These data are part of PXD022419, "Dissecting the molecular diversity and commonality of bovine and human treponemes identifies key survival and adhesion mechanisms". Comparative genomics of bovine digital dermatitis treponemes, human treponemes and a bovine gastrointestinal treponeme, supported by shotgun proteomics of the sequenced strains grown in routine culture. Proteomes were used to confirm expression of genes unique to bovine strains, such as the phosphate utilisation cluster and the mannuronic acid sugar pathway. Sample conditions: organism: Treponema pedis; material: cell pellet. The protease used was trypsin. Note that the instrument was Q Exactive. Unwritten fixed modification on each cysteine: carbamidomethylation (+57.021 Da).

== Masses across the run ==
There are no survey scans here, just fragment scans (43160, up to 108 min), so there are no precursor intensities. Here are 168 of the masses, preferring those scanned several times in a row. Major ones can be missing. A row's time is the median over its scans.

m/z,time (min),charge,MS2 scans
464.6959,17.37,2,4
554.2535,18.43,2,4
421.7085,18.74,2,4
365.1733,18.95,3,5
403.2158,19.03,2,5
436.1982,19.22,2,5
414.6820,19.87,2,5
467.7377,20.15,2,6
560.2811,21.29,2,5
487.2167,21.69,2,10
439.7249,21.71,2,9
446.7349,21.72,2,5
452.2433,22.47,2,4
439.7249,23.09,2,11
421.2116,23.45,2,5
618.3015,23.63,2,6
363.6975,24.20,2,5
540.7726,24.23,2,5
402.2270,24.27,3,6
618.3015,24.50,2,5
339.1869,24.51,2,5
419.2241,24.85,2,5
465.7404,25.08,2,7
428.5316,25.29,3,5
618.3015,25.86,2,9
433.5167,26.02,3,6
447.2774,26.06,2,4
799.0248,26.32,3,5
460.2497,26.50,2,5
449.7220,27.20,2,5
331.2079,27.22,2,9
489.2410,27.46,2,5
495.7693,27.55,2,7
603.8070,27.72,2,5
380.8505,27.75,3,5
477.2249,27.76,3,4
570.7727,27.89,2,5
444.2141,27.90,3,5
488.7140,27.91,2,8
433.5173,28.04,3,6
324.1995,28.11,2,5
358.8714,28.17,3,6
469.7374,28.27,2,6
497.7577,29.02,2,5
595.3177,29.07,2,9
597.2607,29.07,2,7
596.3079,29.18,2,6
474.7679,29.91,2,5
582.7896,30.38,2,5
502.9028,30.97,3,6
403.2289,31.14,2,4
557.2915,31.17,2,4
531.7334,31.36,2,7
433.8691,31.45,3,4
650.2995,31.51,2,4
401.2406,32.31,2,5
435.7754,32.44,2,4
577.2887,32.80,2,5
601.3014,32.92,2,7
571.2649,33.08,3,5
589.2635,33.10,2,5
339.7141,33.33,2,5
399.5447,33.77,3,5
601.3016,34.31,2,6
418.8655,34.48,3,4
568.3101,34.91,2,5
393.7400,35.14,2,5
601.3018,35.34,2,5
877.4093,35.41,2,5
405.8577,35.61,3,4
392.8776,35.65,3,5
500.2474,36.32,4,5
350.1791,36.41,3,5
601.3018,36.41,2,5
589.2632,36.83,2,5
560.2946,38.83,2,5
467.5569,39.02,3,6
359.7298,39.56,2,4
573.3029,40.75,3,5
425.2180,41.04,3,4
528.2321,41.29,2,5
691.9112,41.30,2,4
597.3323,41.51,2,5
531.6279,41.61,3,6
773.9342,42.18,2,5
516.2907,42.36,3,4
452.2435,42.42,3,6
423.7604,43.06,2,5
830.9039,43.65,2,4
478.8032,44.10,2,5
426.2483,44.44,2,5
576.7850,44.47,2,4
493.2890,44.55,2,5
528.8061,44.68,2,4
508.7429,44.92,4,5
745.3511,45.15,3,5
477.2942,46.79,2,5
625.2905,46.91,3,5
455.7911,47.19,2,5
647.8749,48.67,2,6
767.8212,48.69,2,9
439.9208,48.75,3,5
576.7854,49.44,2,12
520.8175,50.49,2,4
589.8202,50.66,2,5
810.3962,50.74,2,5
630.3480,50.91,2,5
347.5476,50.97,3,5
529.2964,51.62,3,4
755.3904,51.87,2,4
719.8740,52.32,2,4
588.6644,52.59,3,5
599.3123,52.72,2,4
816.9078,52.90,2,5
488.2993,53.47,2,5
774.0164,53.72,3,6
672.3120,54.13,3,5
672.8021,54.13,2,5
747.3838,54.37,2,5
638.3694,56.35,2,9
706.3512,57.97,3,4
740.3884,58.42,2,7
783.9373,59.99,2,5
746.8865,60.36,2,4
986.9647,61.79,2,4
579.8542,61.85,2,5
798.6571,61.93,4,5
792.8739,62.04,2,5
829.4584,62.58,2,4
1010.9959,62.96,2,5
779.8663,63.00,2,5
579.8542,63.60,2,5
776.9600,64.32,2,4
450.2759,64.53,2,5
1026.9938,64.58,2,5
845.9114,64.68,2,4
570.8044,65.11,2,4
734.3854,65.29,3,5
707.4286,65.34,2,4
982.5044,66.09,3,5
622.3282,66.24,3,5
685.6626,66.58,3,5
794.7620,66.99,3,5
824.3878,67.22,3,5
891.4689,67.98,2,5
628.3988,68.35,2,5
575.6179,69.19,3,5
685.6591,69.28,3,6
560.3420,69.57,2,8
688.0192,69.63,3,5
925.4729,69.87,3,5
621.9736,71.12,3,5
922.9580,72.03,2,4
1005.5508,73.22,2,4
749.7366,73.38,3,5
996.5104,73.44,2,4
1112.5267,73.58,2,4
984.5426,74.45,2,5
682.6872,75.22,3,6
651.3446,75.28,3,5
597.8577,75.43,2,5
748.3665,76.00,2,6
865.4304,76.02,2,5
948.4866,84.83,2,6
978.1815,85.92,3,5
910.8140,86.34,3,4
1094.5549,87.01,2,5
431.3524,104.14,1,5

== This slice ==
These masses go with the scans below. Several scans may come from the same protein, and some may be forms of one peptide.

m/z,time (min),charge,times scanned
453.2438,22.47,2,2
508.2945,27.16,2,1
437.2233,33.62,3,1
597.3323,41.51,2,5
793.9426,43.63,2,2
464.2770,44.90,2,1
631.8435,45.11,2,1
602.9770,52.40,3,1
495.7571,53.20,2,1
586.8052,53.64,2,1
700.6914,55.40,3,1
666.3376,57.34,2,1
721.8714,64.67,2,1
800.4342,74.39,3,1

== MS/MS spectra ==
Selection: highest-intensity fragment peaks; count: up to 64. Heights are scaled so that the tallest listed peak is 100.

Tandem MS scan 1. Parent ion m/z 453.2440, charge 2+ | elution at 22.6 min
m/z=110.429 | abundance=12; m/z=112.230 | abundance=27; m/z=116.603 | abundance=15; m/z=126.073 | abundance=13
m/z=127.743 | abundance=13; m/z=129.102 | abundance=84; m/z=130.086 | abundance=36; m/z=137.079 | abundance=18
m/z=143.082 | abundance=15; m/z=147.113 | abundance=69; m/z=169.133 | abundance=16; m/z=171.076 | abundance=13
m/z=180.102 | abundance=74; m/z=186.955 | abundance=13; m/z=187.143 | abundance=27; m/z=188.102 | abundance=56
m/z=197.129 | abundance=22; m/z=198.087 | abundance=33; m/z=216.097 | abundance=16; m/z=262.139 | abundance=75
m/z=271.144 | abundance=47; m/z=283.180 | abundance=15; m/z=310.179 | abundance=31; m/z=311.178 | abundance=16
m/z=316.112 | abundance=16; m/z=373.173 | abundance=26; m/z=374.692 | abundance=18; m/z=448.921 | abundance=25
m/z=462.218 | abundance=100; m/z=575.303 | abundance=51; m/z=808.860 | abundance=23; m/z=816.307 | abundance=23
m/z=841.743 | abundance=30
Rank 1: KAMIEADK
Posterior probability: 0.75
Alternatives: another sequence or form - 0.25
Annotated peaks:
m/z=110.429 | abundance=12 | id=?; m/z=112.230 | abundance=27 | id=?; m/z=116.603 | abundance=15 | id=?; m/z=126.073 | abundance=13 | id=?
m/z=127.743 | abundance=13 | id=?; m/z=129.102 | abundance=84 | id=y1-H2O; m/z=130.086 | abundance=36 | id=y1-NH3; m/z=137.079 | abundance=18 | id=?
m/z=143.082 | abundance=15 | id=?; m/z=147.113 | abundance=69 | id=y1; m/z=169.133 | abundance=16 | id=?; m/z=171.076 | abundance=13 | id=?
m/z=180.102 | abundance=74 | id=?; m/z=186.955 | abundance=13 | id=?; m/z=187.143 | abundance=27 | id=?; m/z=188.102 | abundance=56 | id=?
m/z=197.129 | abundance=22 | id=?; m/z=198.087 | abundance=33 | id=?; m/z=216.097 | abundance=16 | id=?; m/z=262.139 | abundance=75 | id=y2
m/z=271.144 | abundance=47 | id=?; m/z=283.180 | abundance=15 | id=?; m/z=310.179 | abundance=31 | id=?; m/z=311.178 | abundance=16 | id=?
m/z=316.112 | abundance=16 | id=internal EAD; m/z=373.173 | abundance=26 | id=?; m/z=374.692 | abundance=18 | id=?; m/z=448.921 | abundance=25 | id=?
m/z=462.218 | abundance=100 | id=y4; m/z=575.303 | abundance=51 | id=y5; m/z=808.860 | abundance=23 | id=?; m/z=816.307 | abundance=23 | id=?
m/z=841.743 | abundance=30 | id=?

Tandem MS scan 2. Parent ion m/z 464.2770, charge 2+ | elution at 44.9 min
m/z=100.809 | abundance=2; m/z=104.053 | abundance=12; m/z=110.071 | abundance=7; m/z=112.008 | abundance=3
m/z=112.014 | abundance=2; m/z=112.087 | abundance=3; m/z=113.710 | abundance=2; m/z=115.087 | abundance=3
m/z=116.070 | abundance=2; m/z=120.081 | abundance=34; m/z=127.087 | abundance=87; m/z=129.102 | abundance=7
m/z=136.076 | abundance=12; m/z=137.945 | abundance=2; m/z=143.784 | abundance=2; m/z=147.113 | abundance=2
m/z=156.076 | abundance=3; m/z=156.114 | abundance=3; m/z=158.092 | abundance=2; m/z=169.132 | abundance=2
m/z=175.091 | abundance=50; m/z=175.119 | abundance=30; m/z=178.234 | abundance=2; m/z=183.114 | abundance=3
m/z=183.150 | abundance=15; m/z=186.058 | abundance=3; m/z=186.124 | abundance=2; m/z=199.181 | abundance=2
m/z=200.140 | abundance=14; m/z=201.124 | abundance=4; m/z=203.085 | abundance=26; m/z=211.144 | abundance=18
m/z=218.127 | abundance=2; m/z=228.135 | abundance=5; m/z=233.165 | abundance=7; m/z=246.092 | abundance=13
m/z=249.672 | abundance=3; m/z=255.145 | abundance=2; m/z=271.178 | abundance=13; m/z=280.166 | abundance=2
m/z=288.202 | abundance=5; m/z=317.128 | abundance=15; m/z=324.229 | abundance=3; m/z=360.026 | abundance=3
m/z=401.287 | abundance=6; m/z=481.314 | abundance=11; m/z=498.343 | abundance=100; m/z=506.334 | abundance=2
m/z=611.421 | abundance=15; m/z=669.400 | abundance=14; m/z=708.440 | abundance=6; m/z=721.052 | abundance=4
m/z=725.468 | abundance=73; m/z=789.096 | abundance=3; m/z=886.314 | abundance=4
Rank 1: AMNLPIIR
Posterior probability: 0.99
Annotated peaks:
m/z=100.809 | abundance=2 | id=?; m/z=104.053 | abundance=12 | id=Imm-M; m/z=110.071 | abundance=7 | id=?; m/z=112.008 | abundance=3 | id=?
m/z=112.014 | abundance=2 | id=?; m/z=112.087 | abundance=3 | id=Imm-R-NH3; m/z=113.710 | abundance=2 | id=?; m/z=115.087 | abundance=3 | id=?
m/z=116.070 | abundance=2 | id=?; m/z=120.081 | abundance=34 | id=?; m/z=127.087 | abundance=87 | id=?; m/z=129.102 | abundance=7 | id=?
m/z=136.076 | abundance=12 | id=?; m/z=137.945 | abundance=2 | id=?; m/z=143.784 | abundance=2 | id=?; m/z=147.113 | abundance=2 | id=?
m/z=156.076 | abundance=3 | id=?; m/z=156.114 | abundance=3 | id=?; m/z=158.092 | abundance=2 | id=y1-NH3; m/z=169.132 | abundance=2 | id=?
m/z=175.091 | abundance=50 | id=a2; m/z=175.119 | abundance=30 | id=y1; m/z=178.234 | abundance=2 | id=?; m/z=183.114 | abundance=3 | id=?
m/z=183.150 | abundance=15 | id=internal LP-CO; m/z=186.058 | abundance=3 | id=?; m/z=186.124 | abundance=2 | id=?; m/z=199.181 | abundance=2 | id=?
m/z=200.140 | abundance=14 | id=internal NL-CO; m/z=201.124 | abundance=4 | id=?; m/z=203.085 | abundance=26 | id=b2; m/z=211.144 | abundance=18 | id=internal LP
m/z=218.127 | abundance=2 | id=?; m/z=228.135 | abundance=5 | id=internal NL; m/z=233.165 | abundance=7 | id=?; m/z=246.092 | abundance=13 | id=internal MN
m/z=249.672 | abundance=3 | id=y4²⁺; m/z=255.145 | abundance=2 | id=?; m/z=271.178 | abundance=13 | id=y2-NH3; m/z=280.166 | abundance=2 | id=?
m/z=288.202 | abundance=5 | id=y2; m/z=317.128 | abundance=15 | id=b3; m/z=324.229 | abundance=3 | id=internal LPI; m/z=360.026 | abundance=3 | id=?
m/z=401.287 | abundance=6 | id=y3; m/z=481.314 | abundance=11 | id=y4-NH3; m/z=498.343 | abundance=100 | id=y4; m/z=506.334 | abundance=2 | id=?
m/z=611.421 | abundance=15 | id=y5; m/z=669.400 | abundance=14 | id=?; m/z=708.440 | abundance=6 | id=y6-NH3; m/z=721.052 | abundance=4 | id=?
m/z=725.468 | abundance=73 | id=y6; m/z=789.096 | abundance=3 | id=?; m/z=886.314 | abundance=4 | id=?

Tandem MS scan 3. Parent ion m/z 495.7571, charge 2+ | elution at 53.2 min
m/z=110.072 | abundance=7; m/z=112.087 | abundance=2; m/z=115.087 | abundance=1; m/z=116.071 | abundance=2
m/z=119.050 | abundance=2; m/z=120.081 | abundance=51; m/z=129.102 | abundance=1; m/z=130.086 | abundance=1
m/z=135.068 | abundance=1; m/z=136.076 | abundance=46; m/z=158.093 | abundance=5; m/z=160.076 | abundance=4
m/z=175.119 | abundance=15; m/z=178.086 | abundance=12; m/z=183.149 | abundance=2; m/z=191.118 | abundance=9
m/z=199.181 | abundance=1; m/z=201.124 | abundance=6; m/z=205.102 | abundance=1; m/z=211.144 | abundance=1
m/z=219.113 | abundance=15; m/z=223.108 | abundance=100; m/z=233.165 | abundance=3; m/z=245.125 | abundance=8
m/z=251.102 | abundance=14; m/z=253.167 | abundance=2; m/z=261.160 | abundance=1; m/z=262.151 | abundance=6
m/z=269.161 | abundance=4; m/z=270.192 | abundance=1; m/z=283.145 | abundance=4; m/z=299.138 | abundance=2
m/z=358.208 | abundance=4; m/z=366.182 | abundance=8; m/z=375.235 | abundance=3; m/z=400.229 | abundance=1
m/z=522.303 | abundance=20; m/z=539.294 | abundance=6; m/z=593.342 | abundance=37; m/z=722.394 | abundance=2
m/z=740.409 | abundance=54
Rank 1: SYFAFLSR
Posterior probability: 0.99
Annotated peaks:
m/z=110.072 | abundance=7 | id=?; m/z=112.087 | abundance=2 | id=Imm-R-NH3; m/z=115.087 | abundance=1 | id=?; m/z=116.071 | abundance=2 | id=?
m/z=119.050 | abundance=2 | id=?; m/z=120.081 | abundance=51 | id=Imm-F; m/z=129.102 | abundance=1 | id=?; m/z=130.086 | abundance=1 | id=?
m/z=135.068 | abundance=1 | id=?; m/z=136.076 | abundance=46 | id=Imm-Y; m/z=158.093 | abundance=5 | id=y1-NH3; m/z=160.076 | abundance=4 | id=?
m/z=175.119 | abundance=15 | id=y1; m/z=178.086 | abundance=12 | id=?; m/z=183.149 | abundance=2 | id=?; m/z=191.118 | abundance=9 | id=internal FA-CO
m/z=199.181 | abundance=1 | id=?; m/z=201.124 | abundance=6 | id=internal LS; m/z=205.102 | abundance=1 | id=?; m/z=211.144 | abundance=1 | id=?
m/z=219.113 | abundance=15 | id=internal FA; m/z=223.108 | abundance=100 | id=a2; m/z=233.165 | abundance=3 | id=internal FL-CO; m/z=245.125 | abundance=8 | id=y2-NH3
m/z=251.102 | abundance=14 | id=b2; m/z=253.167 | abundance=2 | id=?; m/z=261.160 | abundance=1 | id=internal FL; m/z=262.151 | abundance=6 | id=y2
m/z=269.161 | abundance=4 | id=?; m/z=270.192 | abundance=1 | id=?; m/z=283.145 | abundance=4 | id=?; m/z=299.138 | abundance=2 | id=?
m/z=358.208 | abundance=4 | id=y3-NH3; m/z=366.182 | abundance=8 | id=internal FAF; m/z=375.235 | abundance=3 | id=y3; m/z=400.229 | abundance=1 | id=?
m/z=522.303 | abundance=20 | id=y4; m/z=539.294 | abundance=6 | id=?; m/z=593.342 | abundance=37 | id=y5; m/z=722.394 | abundance=2 | id=y6-H2O
m/z=740.409 | abundance=54 | id=y6

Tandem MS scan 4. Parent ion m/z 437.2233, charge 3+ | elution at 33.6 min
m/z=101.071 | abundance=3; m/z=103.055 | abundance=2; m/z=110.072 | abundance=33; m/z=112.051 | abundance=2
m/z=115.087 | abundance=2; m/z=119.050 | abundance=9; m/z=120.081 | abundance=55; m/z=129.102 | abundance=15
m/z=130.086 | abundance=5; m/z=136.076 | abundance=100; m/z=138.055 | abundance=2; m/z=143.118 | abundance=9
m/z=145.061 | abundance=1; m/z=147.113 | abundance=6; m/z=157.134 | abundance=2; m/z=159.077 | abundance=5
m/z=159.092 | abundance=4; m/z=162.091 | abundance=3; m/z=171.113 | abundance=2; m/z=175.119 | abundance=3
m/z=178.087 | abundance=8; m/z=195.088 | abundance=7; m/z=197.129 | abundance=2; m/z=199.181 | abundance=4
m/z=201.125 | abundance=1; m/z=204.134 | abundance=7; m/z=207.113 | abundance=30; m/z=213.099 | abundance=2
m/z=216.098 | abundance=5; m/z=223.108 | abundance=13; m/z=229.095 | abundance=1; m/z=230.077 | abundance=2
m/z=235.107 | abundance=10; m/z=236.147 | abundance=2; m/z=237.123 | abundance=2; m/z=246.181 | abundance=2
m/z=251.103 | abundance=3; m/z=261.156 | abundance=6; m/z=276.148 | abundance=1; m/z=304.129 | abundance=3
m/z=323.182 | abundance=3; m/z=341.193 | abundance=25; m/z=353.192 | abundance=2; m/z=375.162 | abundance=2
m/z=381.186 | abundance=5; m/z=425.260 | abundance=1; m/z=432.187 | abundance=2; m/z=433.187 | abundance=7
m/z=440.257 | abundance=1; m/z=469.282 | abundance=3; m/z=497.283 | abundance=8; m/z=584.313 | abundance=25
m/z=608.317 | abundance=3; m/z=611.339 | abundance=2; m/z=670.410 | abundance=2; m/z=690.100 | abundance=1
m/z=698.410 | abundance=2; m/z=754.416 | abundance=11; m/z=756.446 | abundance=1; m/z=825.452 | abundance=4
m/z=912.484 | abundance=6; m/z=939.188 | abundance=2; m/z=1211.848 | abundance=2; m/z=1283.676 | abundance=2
Rank 1: YSFSAGISGVHGK
Posterior probability: 0.99
Annotated peaks:
m/z=101.071 | abundance=3 | id=?; m/z=103.055 | abundance=2 | id=?; m/z=110.072 | abundance=33 | id=Imm-H; m/z=112.051 | abundance=2 | id=?
m/z=115.087 | abundance=2 | id=?; m/z=119.050 | abundance=9 | id=?; m/z=120.081 | abundance=55 | id=Imm-F; m/z=129.102 | abundance=15 | id=y1-H2O
m/z=130.086 | abundance=5 | id=y1-NH3; m/z=136.076 | abundance=100 | id=Imm-Y; m/z=138.055 | abundance=2 | id=?; m/z=143.118 | abundance=9 | id=internal GI-CO
m/z=145.061 | abundance=1 | id=internal SG; m/z=147.113 | abundance=6 | id=y1; m/z=157.134 | abundance=2 | id=?; m/z=159.077 | abundance=5 | id=internal SA
m/z=159.092 | abundance=4 | id=?; m/z=162.091 | abundance=3 | id=?; m/z=171.113 | abundance=2 | id=internal GI; m/z=175.119 | abundance=3 | id=?
m/z=178.087 | abundance=8 | id=?; m/z=195.088 | abundance=7 | id=internal HG; m/z=197.129 | abundance=2 | id=?; m/z=199.181 | abundance=4 | id=?
m/z=201.125 | abundance=1 | id=internal IS; m/z=204.134 | abundance=7 | id=y2; m/z=207.113 | abundance=30 | id=internal SF-CO; m/z=213.099 | abundance=2 | id=?
m/z=216.098 | abundance=5 | id=internal SAG; m/z=223.108 | abundance=13 | id=a2; m/z=229.095 | abundance=1 | id=?; m/z=230.077 | abundance=2 | id=?
m/z=235.107 | abundance=10 | id=internal SF; m/z=236.147 | abundance=2 | id=?; m/z=237.123 | abundance=2 | id=?; m/z=246.181 | abundance=2 | id=?
m/z=251.103 | abundance=3 | id=b2; m/z=261.156 | abundance=6 | id=?; m/z=276.148 | abundance=1 | id=?; m/z=304.129 | abundance=3 | id=?
m/z=323.182 | abundance=3 | id=y3-H2O; m/z=341.193 | abundance=25 | id=y3; m/z=353.192 | abundance=2 | id=?; m/z=375.162 | abundance=2 | id=?
m/z=381.186 | abundance=5 | id=internal SGVH; m/z=425.260 | abundance=1 | id=?; m/z=432.187 | abundance=2 | id=?; m/z=433.187 | abundance=7 | id=?
m/z=440.257 | abundance=1 | id=y4; m/z=469.282 | abundance=3 | id=?; m/z=497.283 | abundance=8 | id=y5; m/z=584.313 | abundance=25 | id=y6
m/z=608.317 | abundance=3 | id=?; m/z=611.339 | abundance=2 | id=?; m/z=670.410 | abundance=2 | id=?; m/z=690.100 | abundance=1 | id=?
m/z=698.410 | abundance=2 | id=?; m/z=754.416 | abundance=11 | id=y8; m/z=756.446 | abundance=1 | id=?; m/z=825.452 | abundance=4 | id=y9
m/z=912.484 | abundance=6 | id=y10; m/z=939.188 | abundance=2 | id=?; m/z=1211.848 | abundance=2 | id=?; m/z=1283.676 | abundance=2 | id=?

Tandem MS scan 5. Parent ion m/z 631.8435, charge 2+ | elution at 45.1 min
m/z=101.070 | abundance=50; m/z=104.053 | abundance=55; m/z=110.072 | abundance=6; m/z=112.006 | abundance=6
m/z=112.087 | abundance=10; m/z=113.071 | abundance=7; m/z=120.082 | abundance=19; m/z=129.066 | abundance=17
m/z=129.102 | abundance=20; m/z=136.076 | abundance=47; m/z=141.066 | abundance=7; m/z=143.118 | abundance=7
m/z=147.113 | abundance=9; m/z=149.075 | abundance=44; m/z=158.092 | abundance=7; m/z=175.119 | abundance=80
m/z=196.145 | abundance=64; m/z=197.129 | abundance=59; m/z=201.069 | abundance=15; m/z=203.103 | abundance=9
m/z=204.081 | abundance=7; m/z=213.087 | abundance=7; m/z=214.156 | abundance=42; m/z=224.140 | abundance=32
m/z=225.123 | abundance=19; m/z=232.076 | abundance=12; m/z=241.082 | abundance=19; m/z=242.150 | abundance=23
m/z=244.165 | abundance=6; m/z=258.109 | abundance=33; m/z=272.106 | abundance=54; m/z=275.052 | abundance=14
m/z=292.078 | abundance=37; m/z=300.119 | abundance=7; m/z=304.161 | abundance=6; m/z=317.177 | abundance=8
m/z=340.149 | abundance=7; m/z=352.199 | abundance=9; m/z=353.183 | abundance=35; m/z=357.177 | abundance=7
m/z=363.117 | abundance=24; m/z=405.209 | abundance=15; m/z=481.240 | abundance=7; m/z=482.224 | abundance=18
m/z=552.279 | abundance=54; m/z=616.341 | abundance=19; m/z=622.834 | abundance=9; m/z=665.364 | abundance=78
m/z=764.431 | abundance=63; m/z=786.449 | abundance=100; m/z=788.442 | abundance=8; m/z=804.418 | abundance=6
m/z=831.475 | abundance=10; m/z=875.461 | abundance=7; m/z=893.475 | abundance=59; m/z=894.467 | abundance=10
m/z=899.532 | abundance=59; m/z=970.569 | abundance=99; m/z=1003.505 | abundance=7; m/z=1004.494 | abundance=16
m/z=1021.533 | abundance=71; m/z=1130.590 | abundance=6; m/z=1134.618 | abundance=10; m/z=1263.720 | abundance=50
Rank 1: QLQEVLFTER
Posterior probability: 0.99
Annotated peaks:
m/z=101.070 | abundance=50 | id=a1; m/z=104.053 | abundance=55 | id=?; m/z=110.072 | abundance=6 | id=?; m/z=112.006 | abundance=6 | id=?
m/z=112.087 | abundance=10 | id=Imm-R-NH3; m/z=113.071 | abundance=7 | id=?; m/z=120.082 | abundance=19 | id=Imm-F; m/z=129.066 | abundance=17 | id=?
m/z=129.102 | abundance=20 | id=?; m/z=136.076 | abundance=47 | id=?; m/z=141.066 | abundance=7 | id=?; m/z=143.118 | abundance=7 | id=?
m/z=147.113 | abundance=9 | id=?; m/z=149.075 | abundance=44 | id=?; m/z=158.092 | abundance=7 | id=y1-NH3; m/z=175.119 | abundance=80 | id=y1
m/z=196.145 | abundance=64 | id=?; m/z=197.129 | abundance=59 | id=?; m/z=201.069 | abundance=15 | id=?; m/z=203.103 | abundance=9 | id=?
m/z=204.081 | abundance=7 | id=?; m/z=213.087 | abundance=7 | id=?; m/z=214.156 | abundance=42 | id=a2; m/z=224.140 | abundance=32 | id=b2-H2O
m/z=225.123 | abundance=19 | id=b2-NH3; m/z=232.076 | abundance=12 | id=?; m/z=241.082 | abundance=19 | id=?; m/z=242.150 | abundance=23 | id=b2
m/z=244.165 | abundance=6 | id=?; m/z=258.109 | abundance=33 | id=internal QE; m/z=272.106 | abundance=54 | id=?; m/z=275.052 | abundance=14 | id=?
m/z=292.078 | abundance=37 | id=?; m/z=300.119 | abundance=7 | id=?; m/z=304.161 | abundance=6 | id=y2; m/z=317.177 | abundance=8 | id=?
m/z=340.149 | abundance=7 | id=?; m/z=352.199 | abundance=9 | id=b3-H2O; m/z=353.183 | abundance=35 | id=b3-NH3; m/z=357.177 | abundance=7 | id=internal QEV
m/z=363.117 | abundance=24 | id=?; m/z=405.209 | abundance=15 | id=y3; m/z=481.240 | abundance=7 | id=b4-H2O; m/z=482.224 | abundance=18 | id=b4-NH3
m/z=552.279 | abundance=54 | id=y4; m/z=616.341 | abundance=19 | id=?; m/z=622.834 | abundance=9 | id=prec-H2O²⁺; m/z=665.364 | abundance=78 | id=y5
m/z=764.431 | abundance=63 | id=y6; m/z=786.449 | abundance=100 | id=?; m/z=788.442 | abundance=8 | id=?; m/z=804.418 | abundance=6 | id=?
m/z=831.475 | abundance=10 | id=?; m/z=875.461 | abundance=7 | id=y7-H2O; m/z=893.475 | abundance=59 | id=y7; m/z=894.467 | abundance=10 | id=?
m/z=899.532 | abundance=59 | id=?; m/z=970.569 | abundance=99 | id=?; m/z=1003.505 | abundance=7 | id=?; m/z=1004.494 | abundance=16 | id=?
m/z=1021.533 | abundance=71 | id=y8; m/z=1130.590 | abundance=6 | id=?; m/z=1134.618 | abundance=10 | id=y9; m/z=1263.720 | abundance=50 | id=?

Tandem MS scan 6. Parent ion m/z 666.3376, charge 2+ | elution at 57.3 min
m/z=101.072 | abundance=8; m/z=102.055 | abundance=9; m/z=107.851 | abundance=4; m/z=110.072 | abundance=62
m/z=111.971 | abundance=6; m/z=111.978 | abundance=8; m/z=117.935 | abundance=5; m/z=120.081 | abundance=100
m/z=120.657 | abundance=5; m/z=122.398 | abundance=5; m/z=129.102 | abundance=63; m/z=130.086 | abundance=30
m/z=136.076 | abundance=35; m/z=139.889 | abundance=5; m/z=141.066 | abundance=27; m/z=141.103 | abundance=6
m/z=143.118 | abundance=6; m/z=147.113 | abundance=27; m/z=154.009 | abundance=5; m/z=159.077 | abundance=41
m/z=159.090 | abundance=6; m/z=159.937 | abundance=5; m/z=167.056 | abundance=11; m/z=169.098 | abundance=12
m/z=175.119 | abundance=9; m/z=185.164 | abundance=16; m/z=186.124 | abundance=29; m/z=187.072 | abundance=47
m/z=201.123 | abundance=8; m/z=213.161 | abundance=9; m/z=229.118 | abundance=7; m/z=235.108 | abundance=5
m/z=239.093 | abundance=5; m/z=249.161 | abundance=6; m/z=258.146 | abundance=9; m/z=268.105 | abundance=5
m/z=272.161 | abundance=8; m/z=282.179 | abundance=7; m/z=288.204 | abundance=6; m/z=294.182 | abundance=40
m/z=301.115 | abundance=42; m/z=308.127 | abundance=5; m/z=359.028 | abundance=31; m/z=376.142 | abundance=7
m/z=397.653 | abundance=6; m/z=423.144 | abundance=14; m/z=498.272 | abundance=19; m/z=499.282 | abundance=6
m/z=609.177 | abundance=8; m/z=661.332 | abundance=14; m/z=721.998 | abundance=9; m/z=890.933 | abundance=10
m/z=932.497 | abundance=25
Rank 1: GENVSALYGFFK
Posterior probability: 0.99
Annotated peaks:
m/z=101.072 | abundance=8 | id=?; m/z=102.055 | abundance=9 | id=Imm-E; m/z=107.851 | abundance=4 | id=?; m/z=110.072 | abundance=62 | id=?
m/z=111.971 | abundance=6 | id=?; m/z=111.978 | abundance=8 | id=?; m/z=117.935 | abundance=5 | id=?; m/z=120.081 | abundance=100 | id=Imm-F
m/z=120.657 | abundance=5 | id=?; m/z=122.398 | abundance=5 | id=?; m/z=129.102 | abundance=63 | id=y1-H2O; m/z=130.086 | abundance=30 | id=y1-NH3
m/z=136.076 | abundance=35 | id=Imm-Y; m/z=139.889 | abundance=5 | id=?; m/z=141.066 | abundance=27 | id=?; m/z=141.103 | abundance=6 | id=?
m/z=143.118 | abundance=6 | id=?; m/z=147.113 | abundance=27 | id=y1; m/z=154.009 | abundance=5 | id=?; m/z=159.077 | abundance=41 | id=a2
m/z=159.090 | abundance=6 | id=?; m/z=159.937 | abundance=5 | id=?; m/z=167.056 | abundance=11 | id=?; m/z=169.098 | abundance=12 | id=?
m/z=175.119 | abundance=9 | id=?; m/z=185.164 | abundance=16 | id=?; m/z=186.124 | abundance=29 | id=?; m/z=187.072 | abundance=47 | id=b2
m/z=201.123 | abundance=8 | id=?; m/z=213.161 | abundance=9 | id=?; m/z=229.118 | abundance=7 | id=?; m/z=235.108 | abundance=5 | id=?
m/z=239.093 | abundance=5 | id=?; m/z=249.161 | abundance=6 | id=?; m/z=258.146 | abundance=9 | id=internal VSA; m/z=268.105 | abundance=5 | id=?
m/z=272.161 | abundance=8 | id=internal SAL; m/z=282.179 | abundance=7 | id=?; m/z=288.204 | abundance=6 | id=?; m/z=294.182 | abundance=40 | id=y2
m/z=301.115 | abundance=42 | id=b3; m/z=308.127 | abundance=5 | id=?; m/z=359.028 | abundance=31 | id=?; m/z=376.142 | abundance=7 | id=?
m/z=397.653 | abundance=6 | id=?; m/z=423.144 | abundance=14 | id=?; m/z=498.272 | abundance=19 | id=y4; m/z=499.282 | abundance=6 | id=?
m/z=609.177 | abundance=8 | id=?; m/z=661.332 | abundance=14 | id=y5; m/z=721.998 | abundance=9 | id=?; m/z=890.933 | abundance=10 | id=?
m/z=932.497 | abundance=25 | id=y8

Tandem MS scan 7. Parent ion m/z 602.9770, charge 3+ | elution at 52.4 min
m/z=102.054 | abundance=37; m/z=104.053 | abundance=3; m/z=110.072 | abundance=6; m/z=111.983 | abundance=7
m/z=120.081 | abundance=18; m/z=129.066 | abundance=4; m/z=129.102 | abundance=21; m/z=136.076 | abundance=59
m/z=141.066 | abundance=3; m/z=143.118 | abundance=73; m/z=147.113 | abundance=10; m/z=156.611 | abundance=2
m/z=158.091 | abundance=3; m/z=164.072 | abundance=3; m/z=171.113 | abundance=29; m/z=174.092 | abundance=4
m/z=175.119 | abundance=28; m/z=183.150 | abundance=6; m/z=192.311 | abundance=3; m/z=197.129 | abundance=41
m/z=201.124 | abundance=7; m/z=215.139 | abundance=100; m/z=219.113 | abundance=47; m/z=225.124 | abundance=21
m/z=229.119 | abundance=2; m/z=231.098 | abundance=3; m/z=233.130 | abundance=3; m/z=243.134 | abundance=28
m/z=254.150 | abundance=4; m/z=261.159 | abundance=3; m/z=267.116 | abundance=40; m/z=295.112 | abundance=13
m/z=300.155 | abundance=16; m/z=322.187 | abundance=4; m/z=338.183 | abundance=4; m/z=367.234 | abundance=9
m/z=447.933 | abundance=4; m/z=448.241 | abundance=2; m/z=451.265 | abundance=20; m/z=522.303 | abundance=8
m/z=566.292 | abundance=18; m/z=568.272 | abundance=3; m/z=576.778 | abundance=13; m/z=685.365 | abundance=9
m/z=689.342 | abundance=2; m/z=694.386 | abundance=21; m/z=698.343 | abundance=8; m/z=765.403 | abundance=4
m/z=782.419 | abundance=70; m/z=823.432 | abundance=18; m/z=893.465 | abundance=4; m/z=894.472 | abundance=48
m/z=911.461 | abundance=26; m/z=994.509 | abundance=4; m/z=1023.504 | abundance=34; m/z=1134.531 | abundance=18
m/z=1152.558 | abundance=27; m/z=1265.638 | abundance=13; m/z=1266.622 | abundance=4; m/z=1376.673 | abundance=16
Rank 1: ELGIEIEEAEKDIYR
Posterior probability: 0.99
Annotated peaks:
m/z=102.054 | abundance=37 | id=a1; m/z=104.053 | abundance=3 | id=?; m/z=110.072 | abundance=6 | id=?; m/z=111.983 | abundance=7 | id=?
m/z=120.081 | abundance=18 | id=?; m/z=129.066 | abundance=4 | id=?; m/z=129.102 | abundance=21 | id=?; m/z=136.076 | abundance=59 | id=Imm-Y
m/z=141.066 | abundance=3 | id=?; m/z=143.118 | abundance=73 | id=internal LG-CO; m/z=147.113 | abundance=10 | id=?; m/z=156.611 | abundance=2 | id=?
m/z=158.091 | abundance=3 | id=y1-NH3; m/z=164.072 | abundance=3 | id=?; m/z=171.113 | abundance=29 | id=internal LG; m/z=174.092 | abundance=4 | id=?
m/z=175.119 | abundance=28 | id=y1; m/z=183.150 | abundance=6 | id=?; m/z=192.311 | abundance=3 | id=?; m/z=197.129 | abundance=41 | id=?
m/z=201.124 | abundance=7 | id=internal DI-CO; m/z=215.139 | abundance=100 | id=a2; m/z=219.113 | abundance=47 | id=?; m/z=225.124 | abundance=21 | id=b2-H2O
m/z=229.119 | abundance=2 | id=internal DI; m/z=231.098 | abundance=3 | id=?; m/z=233.130 | abundance=3 | id=?; m/z=243.134 | abundance=28 | id=b2
m/z=254.150 | abundance=4 | id=?; m/z=261.159 | abundance=3 | id=?; m/z=267.116 | abundance=40 | id=?; m/z=295.112 | abundance=13 | id=?
m/z=300.155 | abundance=16 | id=b3; m/z=322.187 | abundance=4 | id=?; m/z=338.183 | abundance=4 | id=y2; m/z=367.234 | abundance=9 | id=?
m/z=447.933 | abundance=4 | id=?; m/z=448.241 | abundance=2 | id=?; m/z=451.265 | abundance=20 | id=y3; m/z=522.303 | abundance=8 | id=?
m/z=566.292 | abundance=18 | id=y4; m/z=568.272 | abundance=3 | id=y9-NH3²⁺; m/z=576.778 | abundance=13 | id=y9²⁺; m/z=685.365 | abundance=9 | id=?
m/z=689.342 | abundance=2 | id=?; m/z=694.386 | abundance=21 | id=y5; m/z=698.343 | abundance=8 | id=?; m/z=765.403 | abundance=4 | id=?
m/z=782.419 | abundance=70 | id=?; m/z=823.432 | abundance=18 | id=y6; m/z=893.465 | abundance=4 | id=?; m/z=894.472 | abundance=48 | id=y7
m/z=911.461 | abundance=26 | id=?; m/z=994.509 | abundance=4 | id=?; m/z=1023.504 | abundance=34 | id=y8; m/z=1134.531 | abundance=18 | id=y9-H2O
m/z=1152.558 | abundance=27 | id=y9; m/z=1265.638 | abundance=13 | id=y10; m/z=1266.622 | abundance=4 | id=?; m/z=1376.673 | abundance=16 | id=y11-H2O
Probable co-eluting peptide: YMEPYSIFR (2+, m/z 603.29): b2 295.112, y2 322.187, y4 522.303, y5 685.365, y6 782.419, y7 911.461

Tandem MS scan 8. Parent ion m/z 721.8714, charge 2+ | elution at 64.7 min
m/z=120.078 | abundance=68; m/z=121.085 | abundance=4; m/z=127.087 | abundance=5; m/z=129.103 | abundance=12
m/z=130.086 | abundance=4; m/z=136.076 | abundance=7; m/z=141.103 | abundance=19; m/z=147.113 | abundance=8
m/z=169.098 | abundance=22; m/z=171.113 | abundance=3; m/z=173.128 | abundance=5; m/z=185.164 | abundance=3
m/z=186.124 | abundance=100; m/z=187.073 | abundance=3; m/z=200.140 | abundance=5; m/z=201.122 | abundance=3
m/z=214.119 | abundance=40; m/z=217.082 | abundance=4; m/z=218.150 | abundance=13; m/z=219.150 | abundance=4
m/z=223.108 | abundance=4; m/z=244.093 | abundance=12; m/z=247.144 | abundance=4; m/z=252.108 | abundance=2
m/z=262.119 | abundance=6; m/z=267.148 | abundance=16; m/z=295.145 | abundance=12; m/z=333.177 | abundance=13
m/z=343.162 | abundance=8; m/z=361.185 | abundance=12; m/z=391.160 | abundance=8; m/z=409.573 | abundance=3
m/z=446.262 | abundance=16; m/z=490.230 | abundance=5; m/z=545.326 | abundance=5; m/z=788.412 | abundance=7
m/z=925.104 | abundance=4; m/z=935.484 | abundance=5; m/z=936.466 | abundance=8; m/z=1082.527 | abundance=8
Rank 1: NVFFFNEVLDAK
Posterior probability: 0.99
Annotated peaks:
m/z=120.078 | abundance=68 | id=?; m/z=121.085 | abundance=4 | id=?; m/z=127.087 | abundance=5 | id=?; m/z=129.103 | abundance=12 | id=y1-H2O
m/z=130.086 | abundance=4 | id=y1-NH3; m/z=136.076 | abundance=7 | id=?; m/z=141.103 | abundance=19 | id=?; m/z=147.113 | abundance=8 | id=y1
m/z=169.098 | abundance=22 | id=?; m/z=171.113 | abundance=3 | id=?; m/z=173.128 | abundance=5 | id=?; m/z=185.164 | abundance=3 | id=?
m/z=186.124 | abundance=100 | id=a2; m/z=187.073 | abundance=3 | id=internal DA; m/z=200.140 | abundance=5 | id=y2-H2O; m/z=201.122 | abundance=3 | id=y2-NH3
m/z=214.119 | abundance=40 | id=b2; m/z=217.082 | abundance=4 | id=?; m/z=218.150 | abundance=13 | id=y2; m/z=219.150 | abundance=4 | id=internal VF-CO
m/z=223.108 | abundance=4 | id=?; m/z=244.093 | abundance=12 | id=internal NE; m/z=247.144 | abundance=4 | id=internal VF; m/z=252.108 | abundance=2 | id=?
m/z=262.119 | abundance=6 | id=internal FN; m/z=267.148 | abundance=16 | id=internal FF-CO; m/z=295.145 | abundance=12 | id=internal FF; m/z=333.177 | abundance=13 | id=y3
m/z=343.162 | abundance=8 | id=internal NEV; m/z=361.185 | abundance=12 | id=b3; m/z=391.160 | abundance=8 | id=internal FNE; m/z=409.573 | abundance=3 | id=?
m/z=446.262 | abundance=16 | id=y4; m/z=490.230 | abundance=5 | id=internal FNEV; m/z=545.326 | abundance=5 | id=y5; m/z=788.412 | abundance=7 | id=y7
m/z=925.104 | abundance=4 | id=?; m/z=935.484 | abundance=5 | id=y8; m/z=936.466 | abundance=8 | id=?; m/z=1082.527 | abundance=8 | id=?

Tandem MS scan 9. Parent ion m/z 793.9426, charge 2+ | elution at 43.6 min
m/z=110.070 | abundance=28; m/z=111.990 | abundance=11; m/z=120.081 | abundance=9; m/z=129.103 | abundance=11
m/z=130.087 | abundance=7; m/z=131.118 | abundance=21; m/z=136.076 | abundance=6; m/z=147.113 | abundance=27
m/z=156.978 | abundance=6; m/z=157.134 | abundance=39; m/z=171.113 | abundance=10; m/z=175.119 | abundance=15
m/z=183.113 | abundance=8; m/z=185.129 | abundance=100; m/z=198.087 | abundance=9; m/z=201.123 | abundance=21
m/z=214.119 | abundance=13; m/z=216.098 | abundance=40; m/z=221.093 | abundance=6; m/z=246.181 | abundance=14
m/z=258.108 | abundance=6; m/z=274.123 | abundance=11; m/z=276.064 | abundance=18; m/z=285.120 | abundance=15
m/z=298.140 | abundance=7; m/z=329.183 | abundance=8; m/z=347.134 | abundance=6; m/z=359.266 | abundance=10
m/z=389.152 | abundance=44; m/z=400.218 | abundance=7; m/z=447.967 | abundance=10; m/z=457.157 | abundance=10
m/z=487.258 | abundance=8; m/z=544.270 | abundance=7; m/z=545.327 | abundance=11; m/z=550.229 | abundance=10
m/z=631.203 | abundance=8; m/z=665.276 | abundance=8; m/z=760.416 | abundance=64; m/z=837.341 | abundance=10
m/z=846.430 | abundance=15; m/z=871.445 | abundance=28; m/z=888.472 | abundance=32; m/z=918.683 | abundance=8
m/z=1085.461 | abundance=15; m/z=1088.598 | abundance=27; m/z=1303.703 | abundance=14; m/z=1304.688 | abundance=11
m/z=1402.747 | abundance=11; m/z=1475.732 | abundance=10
Rank 1: IAVNTSIQGSAADIVK
Posterior probability: 0.99
Annotated peaks:
m/z=110.070 | abundance=28 | id=?; m/z=111.990 | abundance=11 | id=?; m/z=120.081 | abundance=9 | id=?; m/z=129.103 | abundance=11 | id=y1-H2O
m/z=130.087 | abundance=7 | id=y1-NH3; m/z=131.118 | abundance=21 | id=?; m/z=136.076 | abundance=6 | id=?; m/z=147.113 | abundance=27 | id=y1
m/z=156.978 | abundance=6 | id=?; m/z=157.134 | abundance=39 | id=a2; m/z=171.113 | abundance=10 | id=internal AV; m/z=175.119 | abundance=15 | id=?
m/z=183.113 | abundance=8 | id=internal SI-H2O; m/z=185.129 | abundance=100 | id=b2; m/z=198.087 | abundance=9 | id=internal NT-H2O; m/z=201.123 | abundance=21 | id=internal SI
m/z=214.119 | abundance=13 | id=internal VN; m/z=216.098 | abundance=40 | id=internal NT; m/z=221.093 | abundance=6 | id=?; m/z=246.181 | abundance=14 | id=y2
m/z=258.108 | abundance=6 | id=internal AAD; m/z=274.123 | abundance=11 | id=?; m/z=276.064 | abundance=18 | id=?; m/z=285.120 | abundance=15 | id=?
m/z=298.140 | abundance=7 | id=?; m/z=329.183 | abundance=8 | id=internal SIQ; m/z=347.134 | abundance=6 | id=?; m/z=359.266 | abundance=10 | id=y3
m/z=389.152 | abundance=44 | id=?; m/z=400.218 | abundance=7 | id=?; m/z=447.967 | abundance=10 | id=?; m/z=457.157 | abundance=10 | id=?
m/z=487.258 | abundance=8 | id=?; m/z=544.270 | abundance=7 | id=?; m/z=545.327 | abundance=11 | id=y5; m/z=550.229 | abundance=10 | id=?
m/z=631.203 | abundance=8 | id=?; m/z=665.276 | abundance=8 | id=?; m/z=760.416 | abundance=64 | id=y8; m/z=837.341 | abundance=10 | id=?
m/z=846.430 | abundance=15 | id=?; m/z=871.445 | abundance=28 | id=y9-NH3; m/z=888.472 | abundance=32 | id=y9; m/z=918.683 | abundance=8 | id=?
m/z=1085.461 | abundance=15 | id=?; m/z=1088.598 | abundance=27 | id=y11; m/z=1303.703 | abundance=14 | id=y13; m/z=1304.688 | abundance=11 | id=?
m/z=1402.747 | abundance=11 | id=y14; m/z=1475.732 | abundance=10 | id=?
Probable co-eluting peptide: LCDLFTGETACDGK (2+, m/z 793.85): b2 274.123, b3 389.152, y5 550.229, y8 837.341, y10 1085.461

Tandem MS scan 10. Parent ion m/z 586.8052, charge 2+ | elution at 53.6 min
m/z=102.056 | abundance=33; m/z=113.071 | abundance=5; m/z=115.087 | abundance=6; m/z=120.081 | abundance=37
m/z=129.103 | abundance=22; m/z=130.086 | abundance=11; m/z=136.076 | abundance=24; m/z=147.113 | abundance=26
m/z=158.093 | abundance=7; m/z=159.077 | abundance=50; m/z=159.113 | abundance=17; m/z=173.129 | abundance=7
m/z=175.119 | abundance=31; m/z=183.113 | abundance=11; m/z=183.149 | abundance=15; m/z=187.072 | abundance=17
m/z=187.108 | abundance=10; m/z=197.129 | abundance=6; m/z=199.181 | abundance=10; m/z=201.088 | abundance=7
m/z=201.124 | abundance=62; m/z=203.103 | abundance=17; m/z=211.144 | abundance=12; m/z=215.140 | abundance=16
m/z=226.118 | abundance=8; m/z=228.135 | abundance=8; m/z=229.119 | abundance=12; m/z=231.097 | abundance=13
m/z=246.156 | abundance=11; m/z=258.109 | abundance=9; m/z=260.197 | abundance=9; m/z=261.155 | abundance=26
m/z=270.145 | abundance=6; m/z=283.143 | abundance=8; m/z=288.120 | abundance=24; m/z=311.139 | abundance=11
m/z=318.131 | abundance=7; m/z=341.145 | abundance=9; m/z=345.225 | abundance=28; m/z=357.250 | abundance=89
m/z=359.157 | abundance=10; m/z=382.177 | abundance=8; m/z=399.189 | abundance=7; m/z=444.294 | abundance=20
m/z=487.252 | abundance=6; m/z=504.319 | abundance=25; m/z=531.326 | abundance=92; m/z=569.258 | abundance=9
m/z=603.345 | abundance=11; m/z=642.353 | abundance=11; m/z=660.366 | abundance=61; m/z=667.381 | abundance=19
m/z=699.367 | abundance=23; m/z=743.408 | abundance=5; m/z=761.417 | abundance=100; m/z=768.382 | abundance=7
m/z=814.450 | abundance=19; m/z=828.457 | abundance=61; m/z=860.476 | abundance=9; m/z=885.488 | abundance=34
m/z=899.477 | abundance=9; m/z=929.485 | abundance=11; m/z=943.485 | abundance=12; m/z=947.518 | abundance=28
Rank 1: TGEAFYFPLK
Posterior probability: 0.99
Annotated peaks:
m/z=102.056 | abundance=33 | id=Imm-E; m/z=113.071 | abundance=5 | id=?; m/z=115.087 | abundance=6 | id=?; m/z=120.081 | abundance=37 | id=Imm-F
m/z=129.103 | abundance=22 | id=y1-H2O; m/z=130.086 | abundance=11 | id=y1-NH3; m/z=136.076 | abundance=24 | id=Imm-Y; m/z=147.113 | abundance=26 | id=y1
m/z=158.093 | abundance=7 | id=?; m/z=159.077 | abundance=50 | id=b2; m/z=159.113 | abundance=17 | id=?; m/z=173.129 | abundance=7 | id=?
m/z=175.119 | abundance=31 | id=?; m/z=183.113 | abundance=11 | id=?; m/z=183.149 | abundance=15 | id=?; m/z=187.072 | abundance=17 | id=?
m/z=187.108 | abundance=10 | id=?; m/z=197.129 | abundance=6 | id=?; m/z=199.181 | abundance=10 | id=?; m/z=201.088 | abundance=7 | id=?
m/z=201.124 | abundance=62 | id=?; m/z=203.103 | abundance=17 | id=?; m/z=211.144 | abundance=12 | id=?; m/z=215.140 | abundance=16 | id=?
m/z=226.118 | abundance=8 | id=?; m/z=228.135 | abundance=8 | id=?; m/z=229.119 | abundance=12 | id=?; m/z=231.097 | abundance=13 | id=?
m/z=246.156 | abundance=11 | id=?; m/z=258.109 | abundance=9 | id=internal GEA; m/z=260.197 | abundance=9 | id=y2; m/z=261.155 | abundance=26 | id=?
m/z=270.145 | abundance=6 | id=?; m/z=283.143 | abundance=8 | id=?; m/z=288.120 | abundance=24 | id=b3; m/z=311.139 | abundance=11 | id=?
m/z=318.131 | abundance=7 | id=?; m/z=341.145 | abundance=9 | id=b4-H2O; m/z=345.225 | abundance=28 | id=?; m/z=357.250 | abundance=89 | id=y3
m/z=359.157 | abundance=10 | id=b4; m/z=382.177 | abundance=8 | id=internal AFY; m/z=399.189 | abundance=7 | id=?; m/z=444.294 | abundance=20 | id=?
m/z=487.252 | abundance=6 | id=?; m/z=504.319 | abundance=25 | id=y4; m/z=531.326 | abundance=92 | id=?; m/z=569.258 | abundance=9 | id=?
m/z=603.345 | abundance=11 | id=?; m/z=642.353 | abundance=11 | id=?; m/z=660.366 | abundance=61 | id=?; m/z=667.381 | abundance=19 | id=y5
m/z=699.367 | abundance=23 | id=?; m/z=743.408 | abundance=5 | id=?; m/z=761.417 | abundance=100 | id=?; m/z=768.382 | abundance=7 | id=?
m/z=814.450 | abundance=19 | id=y6; m/z=828.457 | abundance=61 | id=?; m/z=860.476 | abundance=9 | id=?; m/z=885.488 | abundance=34 | id=y7
m/z=899.477 | abundance=9 | id=?; m/z=929.485 | abundance=11 | id=?; m/z=943.485 | abundance=12 | id=?; m/z=947.518 | abundance=28 | id=?
Probable co-eluting peptide: INDKDILSVTESVVAR (3+, m/z 586.99): y1 175.119, b2 228.135, y2 246.156, y3 345.225, y4 444.294, y5 531.326, y6 660.366, b6 699.367, y7 761.417, y9 947.518

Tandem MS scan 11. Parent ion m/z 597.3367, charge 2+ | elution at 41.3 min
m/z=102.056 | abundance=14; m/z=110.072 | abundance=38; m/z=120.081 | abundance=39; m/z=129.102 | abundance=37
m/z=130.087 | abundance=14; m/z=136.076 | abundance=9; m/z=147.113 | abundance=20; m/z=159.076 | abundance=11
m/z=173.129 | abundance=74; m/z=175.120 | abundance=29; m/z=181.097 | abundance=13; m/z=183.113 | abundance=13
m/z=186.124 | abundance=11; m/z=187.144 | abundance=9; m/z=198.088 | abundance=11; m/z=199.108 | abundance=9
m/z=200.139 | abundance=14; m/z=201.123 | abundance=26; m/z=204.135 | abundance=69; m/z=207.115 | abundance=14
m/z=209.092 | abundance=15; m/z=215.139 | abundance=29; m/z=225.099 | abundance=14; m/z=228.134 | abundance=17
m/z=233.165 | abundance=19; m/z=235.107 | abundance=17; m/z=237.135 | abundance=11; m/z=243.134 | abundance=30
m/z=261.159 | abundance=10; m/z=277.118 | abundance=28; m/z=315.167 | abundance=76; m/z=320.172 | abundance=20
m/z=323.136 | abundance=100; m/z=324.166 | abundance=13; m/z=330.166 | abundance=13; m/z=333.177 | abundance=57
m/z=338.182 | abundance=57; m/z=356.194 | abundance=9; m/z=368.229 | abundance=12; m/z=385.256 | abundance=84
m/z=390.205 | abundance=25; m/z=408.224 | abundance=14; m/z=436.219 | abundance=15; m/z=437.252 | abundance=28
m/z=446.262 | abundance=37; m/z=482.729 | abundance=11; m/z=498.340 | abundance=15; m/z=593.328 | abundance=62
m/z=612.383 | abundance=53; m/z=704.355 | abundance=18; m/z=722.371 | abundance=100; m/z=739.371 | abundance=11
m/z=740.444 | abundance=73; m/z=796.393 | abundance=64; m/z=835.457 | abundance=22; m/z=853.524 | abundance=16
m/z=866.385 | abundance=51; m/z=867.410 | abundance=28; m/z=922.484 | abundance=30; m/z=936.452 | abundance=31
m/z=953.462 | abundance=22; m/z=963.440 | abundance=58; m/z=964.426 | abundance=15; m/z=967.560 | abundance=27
Rank 1: EPNLQNIPIR
Posterior probability: 0.99
Annotated peaks:
m/z=102.056 | abundance=14 | id=a1; m/z=110.072 | abundance=38 | id=?; m/z=120.081 | abundance=39 | id=?; m/z=129.102 | abundance=37 | id=?
m/z=130.087 | abundance=14 | id=?; m/z=136.076 | abundance=9 | id=?; m/z=147.113 | abundance=20 | id=?; m/z=159.076 | abundance=11 | id=?
m/z=173.129 | abundance=74 | id=?; m/z=175.120 | abundance=29 | id=y1; m/z=181.097 | abundance=13 | id=?; m/z=183.113 | abundance=13 | id=?
m/z=186.124 | abundance=11 | id=?; m/z=187.144 | abundance=9 | id=?; m/z=198.088 | abundance=11 | id=?; m/z=199.108 | abundance=9 | id=a2
m/z=200.139 | abundance=14 | id=?; m/z=201.123 | abundance=26 | id=?; m/z=204.135 | abundance=69 | id=?; m/z=207.115 | abundance=14 | id=?
m/z=209.092 | abundance=15 | id=b2-H2O; m/z=215.139 | abundance=29 | id=?; m/z=225.099 | abundance=14 | id=?; m/z=228.134 | abundance=17 | id=?
m/z=233.165 | abundance=19 | id=?; m/z=235.107 | abundance=17 | id=?; m/z=237.135 | abundance=11 | id=?; m/z=243.134 | abundance=30 | id=?
m/z=261.159 | abundance=10 | id=?; m/z=277.118 | abundance=28 | id=?; m/z=315.167 | abundance=76 | id=?; m/z=320.172 | abundance=20 | id=?
m/z=323.136 | abundance=100 | id=b3-H2O; m/z=324.166 | abundance=13 | id=?; m/z=330.166 | abundance=13 | id=?; m/z=333.177 | abundance=57 | id=?
m/z=338.182 | abundance=57 | id=?; m/z=356.194 | abundance=9 | id=internal NLQ; m/z=368.229 | abundance=12 | id=y3-NH3; m/z=385.256 | abundance=84 | id=y3
m/z=390.205 | abundance=25 | id=?; m/z=408.224 | abundance=14 | id=?; m/z=436.219 | abundance=15 | id=b4-H2O; m/z=437.252 | abundance=28 | id=?
m/z=446.262 | abundance=37 | id=?; m/z=482.729 | abundance=11 | id=?; m/z=498.340 | abundance=15 | id=y4; m/z=593.328 | abundance=62 | id=?
m/z=612.383 | abundance=53 | id=y5; m/z=704.355 | abundance=18 | id=?; m/z=722.371 | abundance=100 | id=?; m/z=739.371 | abundance=11 | id=?
m/z=740.444 | abundance=73 | id=y6; m/z=796.393 | abundance=64 | id=?; m/z=835.457 | abundance=22 | id=?; m/z=853.524 | abundance=16 | id=y7
m/z=866.385 | abundance=51 | id=?; m/z=867.410 | abundance=28 | id=?; m/z=922.484 | abundance=30 | id=?; m/z=936.452 | abundance=31 | id=?
m/z=953.462 | abundance=22 | id=?; m/z=963.440 | abundance=58 | id=?; m/z=964.426 | abundance=15 | id=?; m/z=967.560 | abundance=27 | id=y8
Probable co-eluting peptide: ISHVSTGGGASLEFIEGK (3+, m/z 596.98): y1 147.113, b2 201.123, y2 204.135, y3 333.177, b3 338.182, b4 437.252, y4 446.262, y5 593.328, y6 722.371, b8 739.371, b9 796.393, y7 835.457, y8 922.484

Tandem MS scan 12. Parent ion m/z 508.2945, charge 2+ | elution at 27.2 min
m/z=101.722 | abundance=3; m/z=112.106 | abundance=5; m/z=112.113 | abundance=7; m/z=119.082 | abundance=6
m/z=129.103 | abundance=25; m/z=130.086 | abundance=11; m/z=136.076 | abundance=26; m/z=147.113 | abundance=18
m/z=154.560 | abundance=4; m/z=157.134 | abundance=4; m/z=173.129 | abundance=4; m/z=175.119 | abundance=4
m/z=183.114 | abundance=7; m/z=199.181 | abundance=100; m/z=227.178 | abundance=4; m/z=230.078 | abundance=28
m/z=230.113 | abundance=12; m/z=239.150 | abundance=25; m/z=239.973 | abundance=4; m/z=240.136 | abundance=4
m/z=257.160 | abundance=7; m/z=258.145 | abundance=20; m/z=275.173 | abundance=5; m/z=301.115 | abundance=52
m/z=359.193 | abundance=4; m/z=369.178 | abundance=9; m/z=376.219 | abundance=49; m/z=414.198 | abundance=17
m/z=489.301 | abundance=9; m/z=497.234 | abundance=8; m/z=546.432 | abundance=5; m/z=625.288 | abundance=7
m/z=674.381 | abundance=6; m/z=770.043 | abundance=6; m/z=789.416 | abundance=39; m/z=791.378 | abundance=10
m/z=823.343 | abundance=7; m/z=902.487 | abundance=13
Rank 1: IIDNAITQK
Posterior probability: 0.99
Annotated peaks:
m/z=101.722 | abundance=3 | id=?; m/z=112.106 | abundance=5 | id=?; m/z=112.113 | abundance=7 | id=?; m/z=119.082 | abundance=6 | id=?
m/z=129.103 | abundance=25 | id=y1-H2O; m/z=130.086 | abundance=11 | id=y1-NH3; m/z=136.076 | abundance=26 | id=?; m/z=147.113 | abundance=18 | id=y1
m/z=154.560 | abundance=4 | id=?; m/z=157.134 | abundance=4 | id=?; m/z=173.129 | abundance=4 | id=?; m/z=175.119 | abundance=4 | id=?
m/z=183.114 | abundance=7 | id=?; m/z=199.181 | abundance=100 | id=a2; m/z=227.178 | abundance=4 | id=b2; m/z=230.078 | abundance=28 | id=internal DN
m/z=230.113 | abundance=12 | id=internal TQ; m/z=239.150 | abundance=25 | id=?; m/z=239.973 | abundance=4 | id=?; m/z=240.136 | abundance=4 | id=?
m/z=257.160 | abundance=7 | id=y2-H2O; m/z=258.145 | abundance=20 | id=y2-NH3; m/z=275.173 | abundance=5 | id=y2; m/z=301.115 | abundance=52 | id=internal DNA
m/z=359.193 | abundance=4 | id=y3-NH3; m/z=369.178 | abundance=9 | id=?; m/z=376.219 | abundance=49 | id=y3; m/z=414.198 | abundance=17 | id=internal IDNA
m/z=489.301 | abundance=9 | id=y4; m/z=497.234 | abundance=8 | id=?; m/z=546.432 | abundance=5 | id=?; m/z=625.288 | abundance=7 | id=?
m/z=674.381 | abundance=6 | id=y6; m/z=770.043 | abundance=6 | id=?; m/z=789.416 | abundance=39 | id=y7; m/z=791.378 | abundance=10 | id=?
m/z=823.343 | abundance=7 | id=?; m/z=902.487 | abundance=13 | id=y8

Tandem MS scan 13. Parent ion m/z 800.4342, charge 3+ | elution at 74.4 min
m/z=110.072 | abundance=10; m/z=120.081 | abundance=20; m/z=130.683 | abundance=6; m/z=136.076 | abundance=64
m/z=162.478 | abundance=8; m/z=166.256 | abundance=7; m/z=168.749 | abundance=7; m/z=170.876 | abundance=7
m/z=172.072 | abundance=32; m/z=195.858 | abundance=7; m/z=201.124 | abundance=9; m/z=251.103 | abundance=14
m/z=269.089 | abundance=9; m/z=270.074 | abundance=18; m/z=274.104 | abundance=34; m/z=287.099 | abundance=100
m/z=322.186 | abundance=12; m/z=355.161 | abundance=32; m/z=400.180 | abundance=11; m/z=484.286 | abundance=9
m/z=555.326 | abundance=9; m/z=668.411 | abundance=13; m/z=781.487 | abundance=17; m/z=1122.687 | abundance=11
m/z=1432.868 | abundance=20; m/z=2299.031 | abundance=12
Rank 1: GNDLISADYSQIELVLLAHLSK
Posterior probability: 0.90
Annotated peaks:
m/z=110.072 | abundance=10 | id=Imm-H; m/z=120.081 | abundance=20 | id=?; m/z=130.683 | abundance=6 | id=?; m/z=136.076 | abundance=64 | id=Imm-Y
m/z=162.478 | abundance=8 | id=?; m/z=166.256 | abundance=7 | id=?; m/z=168.749 | abundance=7 | id=?; m/z=170.876 | abundance=7 | id=?
m/z=172.072 | abundance=32 | id=b2; m/z=195.858 | abundance=7 | id=?; m/z=201.124 | abundance=9 | id=internal IS; m/z=251.103 | abundance=14 | id=internal YS
m/z=269.089 | abundance=9 | id=b3-H2O; m/z=270.074 | abundance=18 | id=b3-NH3; m/z=274.104 | abundance=34 | id=internal SAD; m/z=287.099 | abundance=100 | id=b3
m/z=322.186 | abundance=12 | id=internal LAH; m/z=355.161 | abundance=32 | id=?; m/z=400.180 | abundance=11 | id=b4; m/z=484.286 | abundance=9 | id=y4
m/z=555.326 | abundance=9 | id=y5; m/z=668.411 | abundance=13 | id=y6; m/z=781.487 | abundance=17 | id=y7; m/z=1122.687 | abundance=11 | id=y10
m/z=1432.868 | abundance=20 | id=y13-H2O; m/z=2299.031 | abundance=12 | id=?

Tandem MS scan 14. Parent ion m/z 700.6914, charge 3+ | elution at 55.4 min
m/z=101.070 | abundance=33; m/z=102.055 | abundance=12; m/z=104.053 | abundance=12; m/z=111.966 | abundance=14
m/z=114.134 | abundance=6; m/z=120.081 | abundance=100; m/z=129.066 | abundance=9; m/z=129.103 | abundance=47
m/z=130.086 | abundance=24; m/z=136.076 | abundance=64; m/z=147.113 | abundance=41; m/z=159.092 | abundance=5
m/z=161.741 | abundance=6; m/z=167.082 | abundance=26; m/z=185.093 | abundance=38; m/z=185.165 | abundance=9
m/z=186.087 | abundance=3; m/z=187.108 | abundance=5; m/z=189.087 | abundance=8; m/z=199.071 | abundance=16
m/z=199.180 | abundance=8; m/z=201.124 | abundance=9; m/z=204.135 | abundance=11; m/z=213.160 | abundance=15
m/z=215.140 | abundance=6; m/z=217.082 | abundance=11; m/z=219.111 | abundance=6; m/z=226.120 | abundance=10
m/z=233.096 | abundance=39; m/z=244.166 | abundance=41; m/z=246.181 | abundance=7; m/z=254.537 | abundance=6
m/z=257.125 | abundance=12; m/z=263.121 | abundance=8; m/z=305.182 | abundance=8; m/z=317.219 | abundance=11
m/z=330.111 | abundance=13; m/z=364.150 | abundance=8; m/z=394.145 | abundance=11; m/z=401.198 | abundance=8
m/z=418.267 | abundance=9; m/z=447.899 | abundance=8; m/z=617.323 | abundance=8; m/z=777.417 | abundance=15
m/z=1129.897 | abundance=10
Rank 1: none found

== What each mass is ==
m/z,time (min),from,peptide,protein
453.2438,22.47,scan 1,KAMIEADK (uncertain),"polA, if the peptide is right"
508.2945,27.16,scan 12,IIDNAITQK,polA
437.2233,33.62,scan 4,YSFSAGISGVHGK,murC
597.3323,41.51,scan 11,EPNLQNIPIR,polA
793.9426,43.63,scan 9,IAVNTSIQGSAADIVK,polA
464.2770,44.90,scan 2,AMNLPIIR,polA
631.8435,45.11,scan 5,QLQEVLFTER,polA
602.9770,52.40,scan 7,ELGIEIEEAEKDIYR,polA
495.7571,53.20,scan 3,SYFAFLSR,polA
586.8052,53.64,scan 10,TGEAFYFPLK,polA
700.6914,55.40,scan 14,unknown,-
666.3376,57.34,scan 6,GENVSALYGFFK,polA
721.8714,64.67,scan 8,NVFFFNEVLDAK,murC
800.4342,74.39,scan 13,GNDLISADYSQIELVLLAHLSK,polA

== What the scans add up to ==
- Scans 2, 3, 5, 6, 7, 9, 10, 11, 12 and 13: 10 peptides of DNA polymerase I (polA, S6A494, Treponema pedis). These scans cover residues 22-29, 36-47, 104-111, 354-362, 389-398, 571-585, 598-607, 684-693, 709-730 and 853-868 of its 939 residues. Scan 1 may belong here too.
- Scans 4 and 8: 2 peptides of UDP-N-acetylmuramate--L-alanine ligase (murC, S5ZV68, Treponema pedis). These scans cover residues 114-126 and 436-447 of its 482 residues.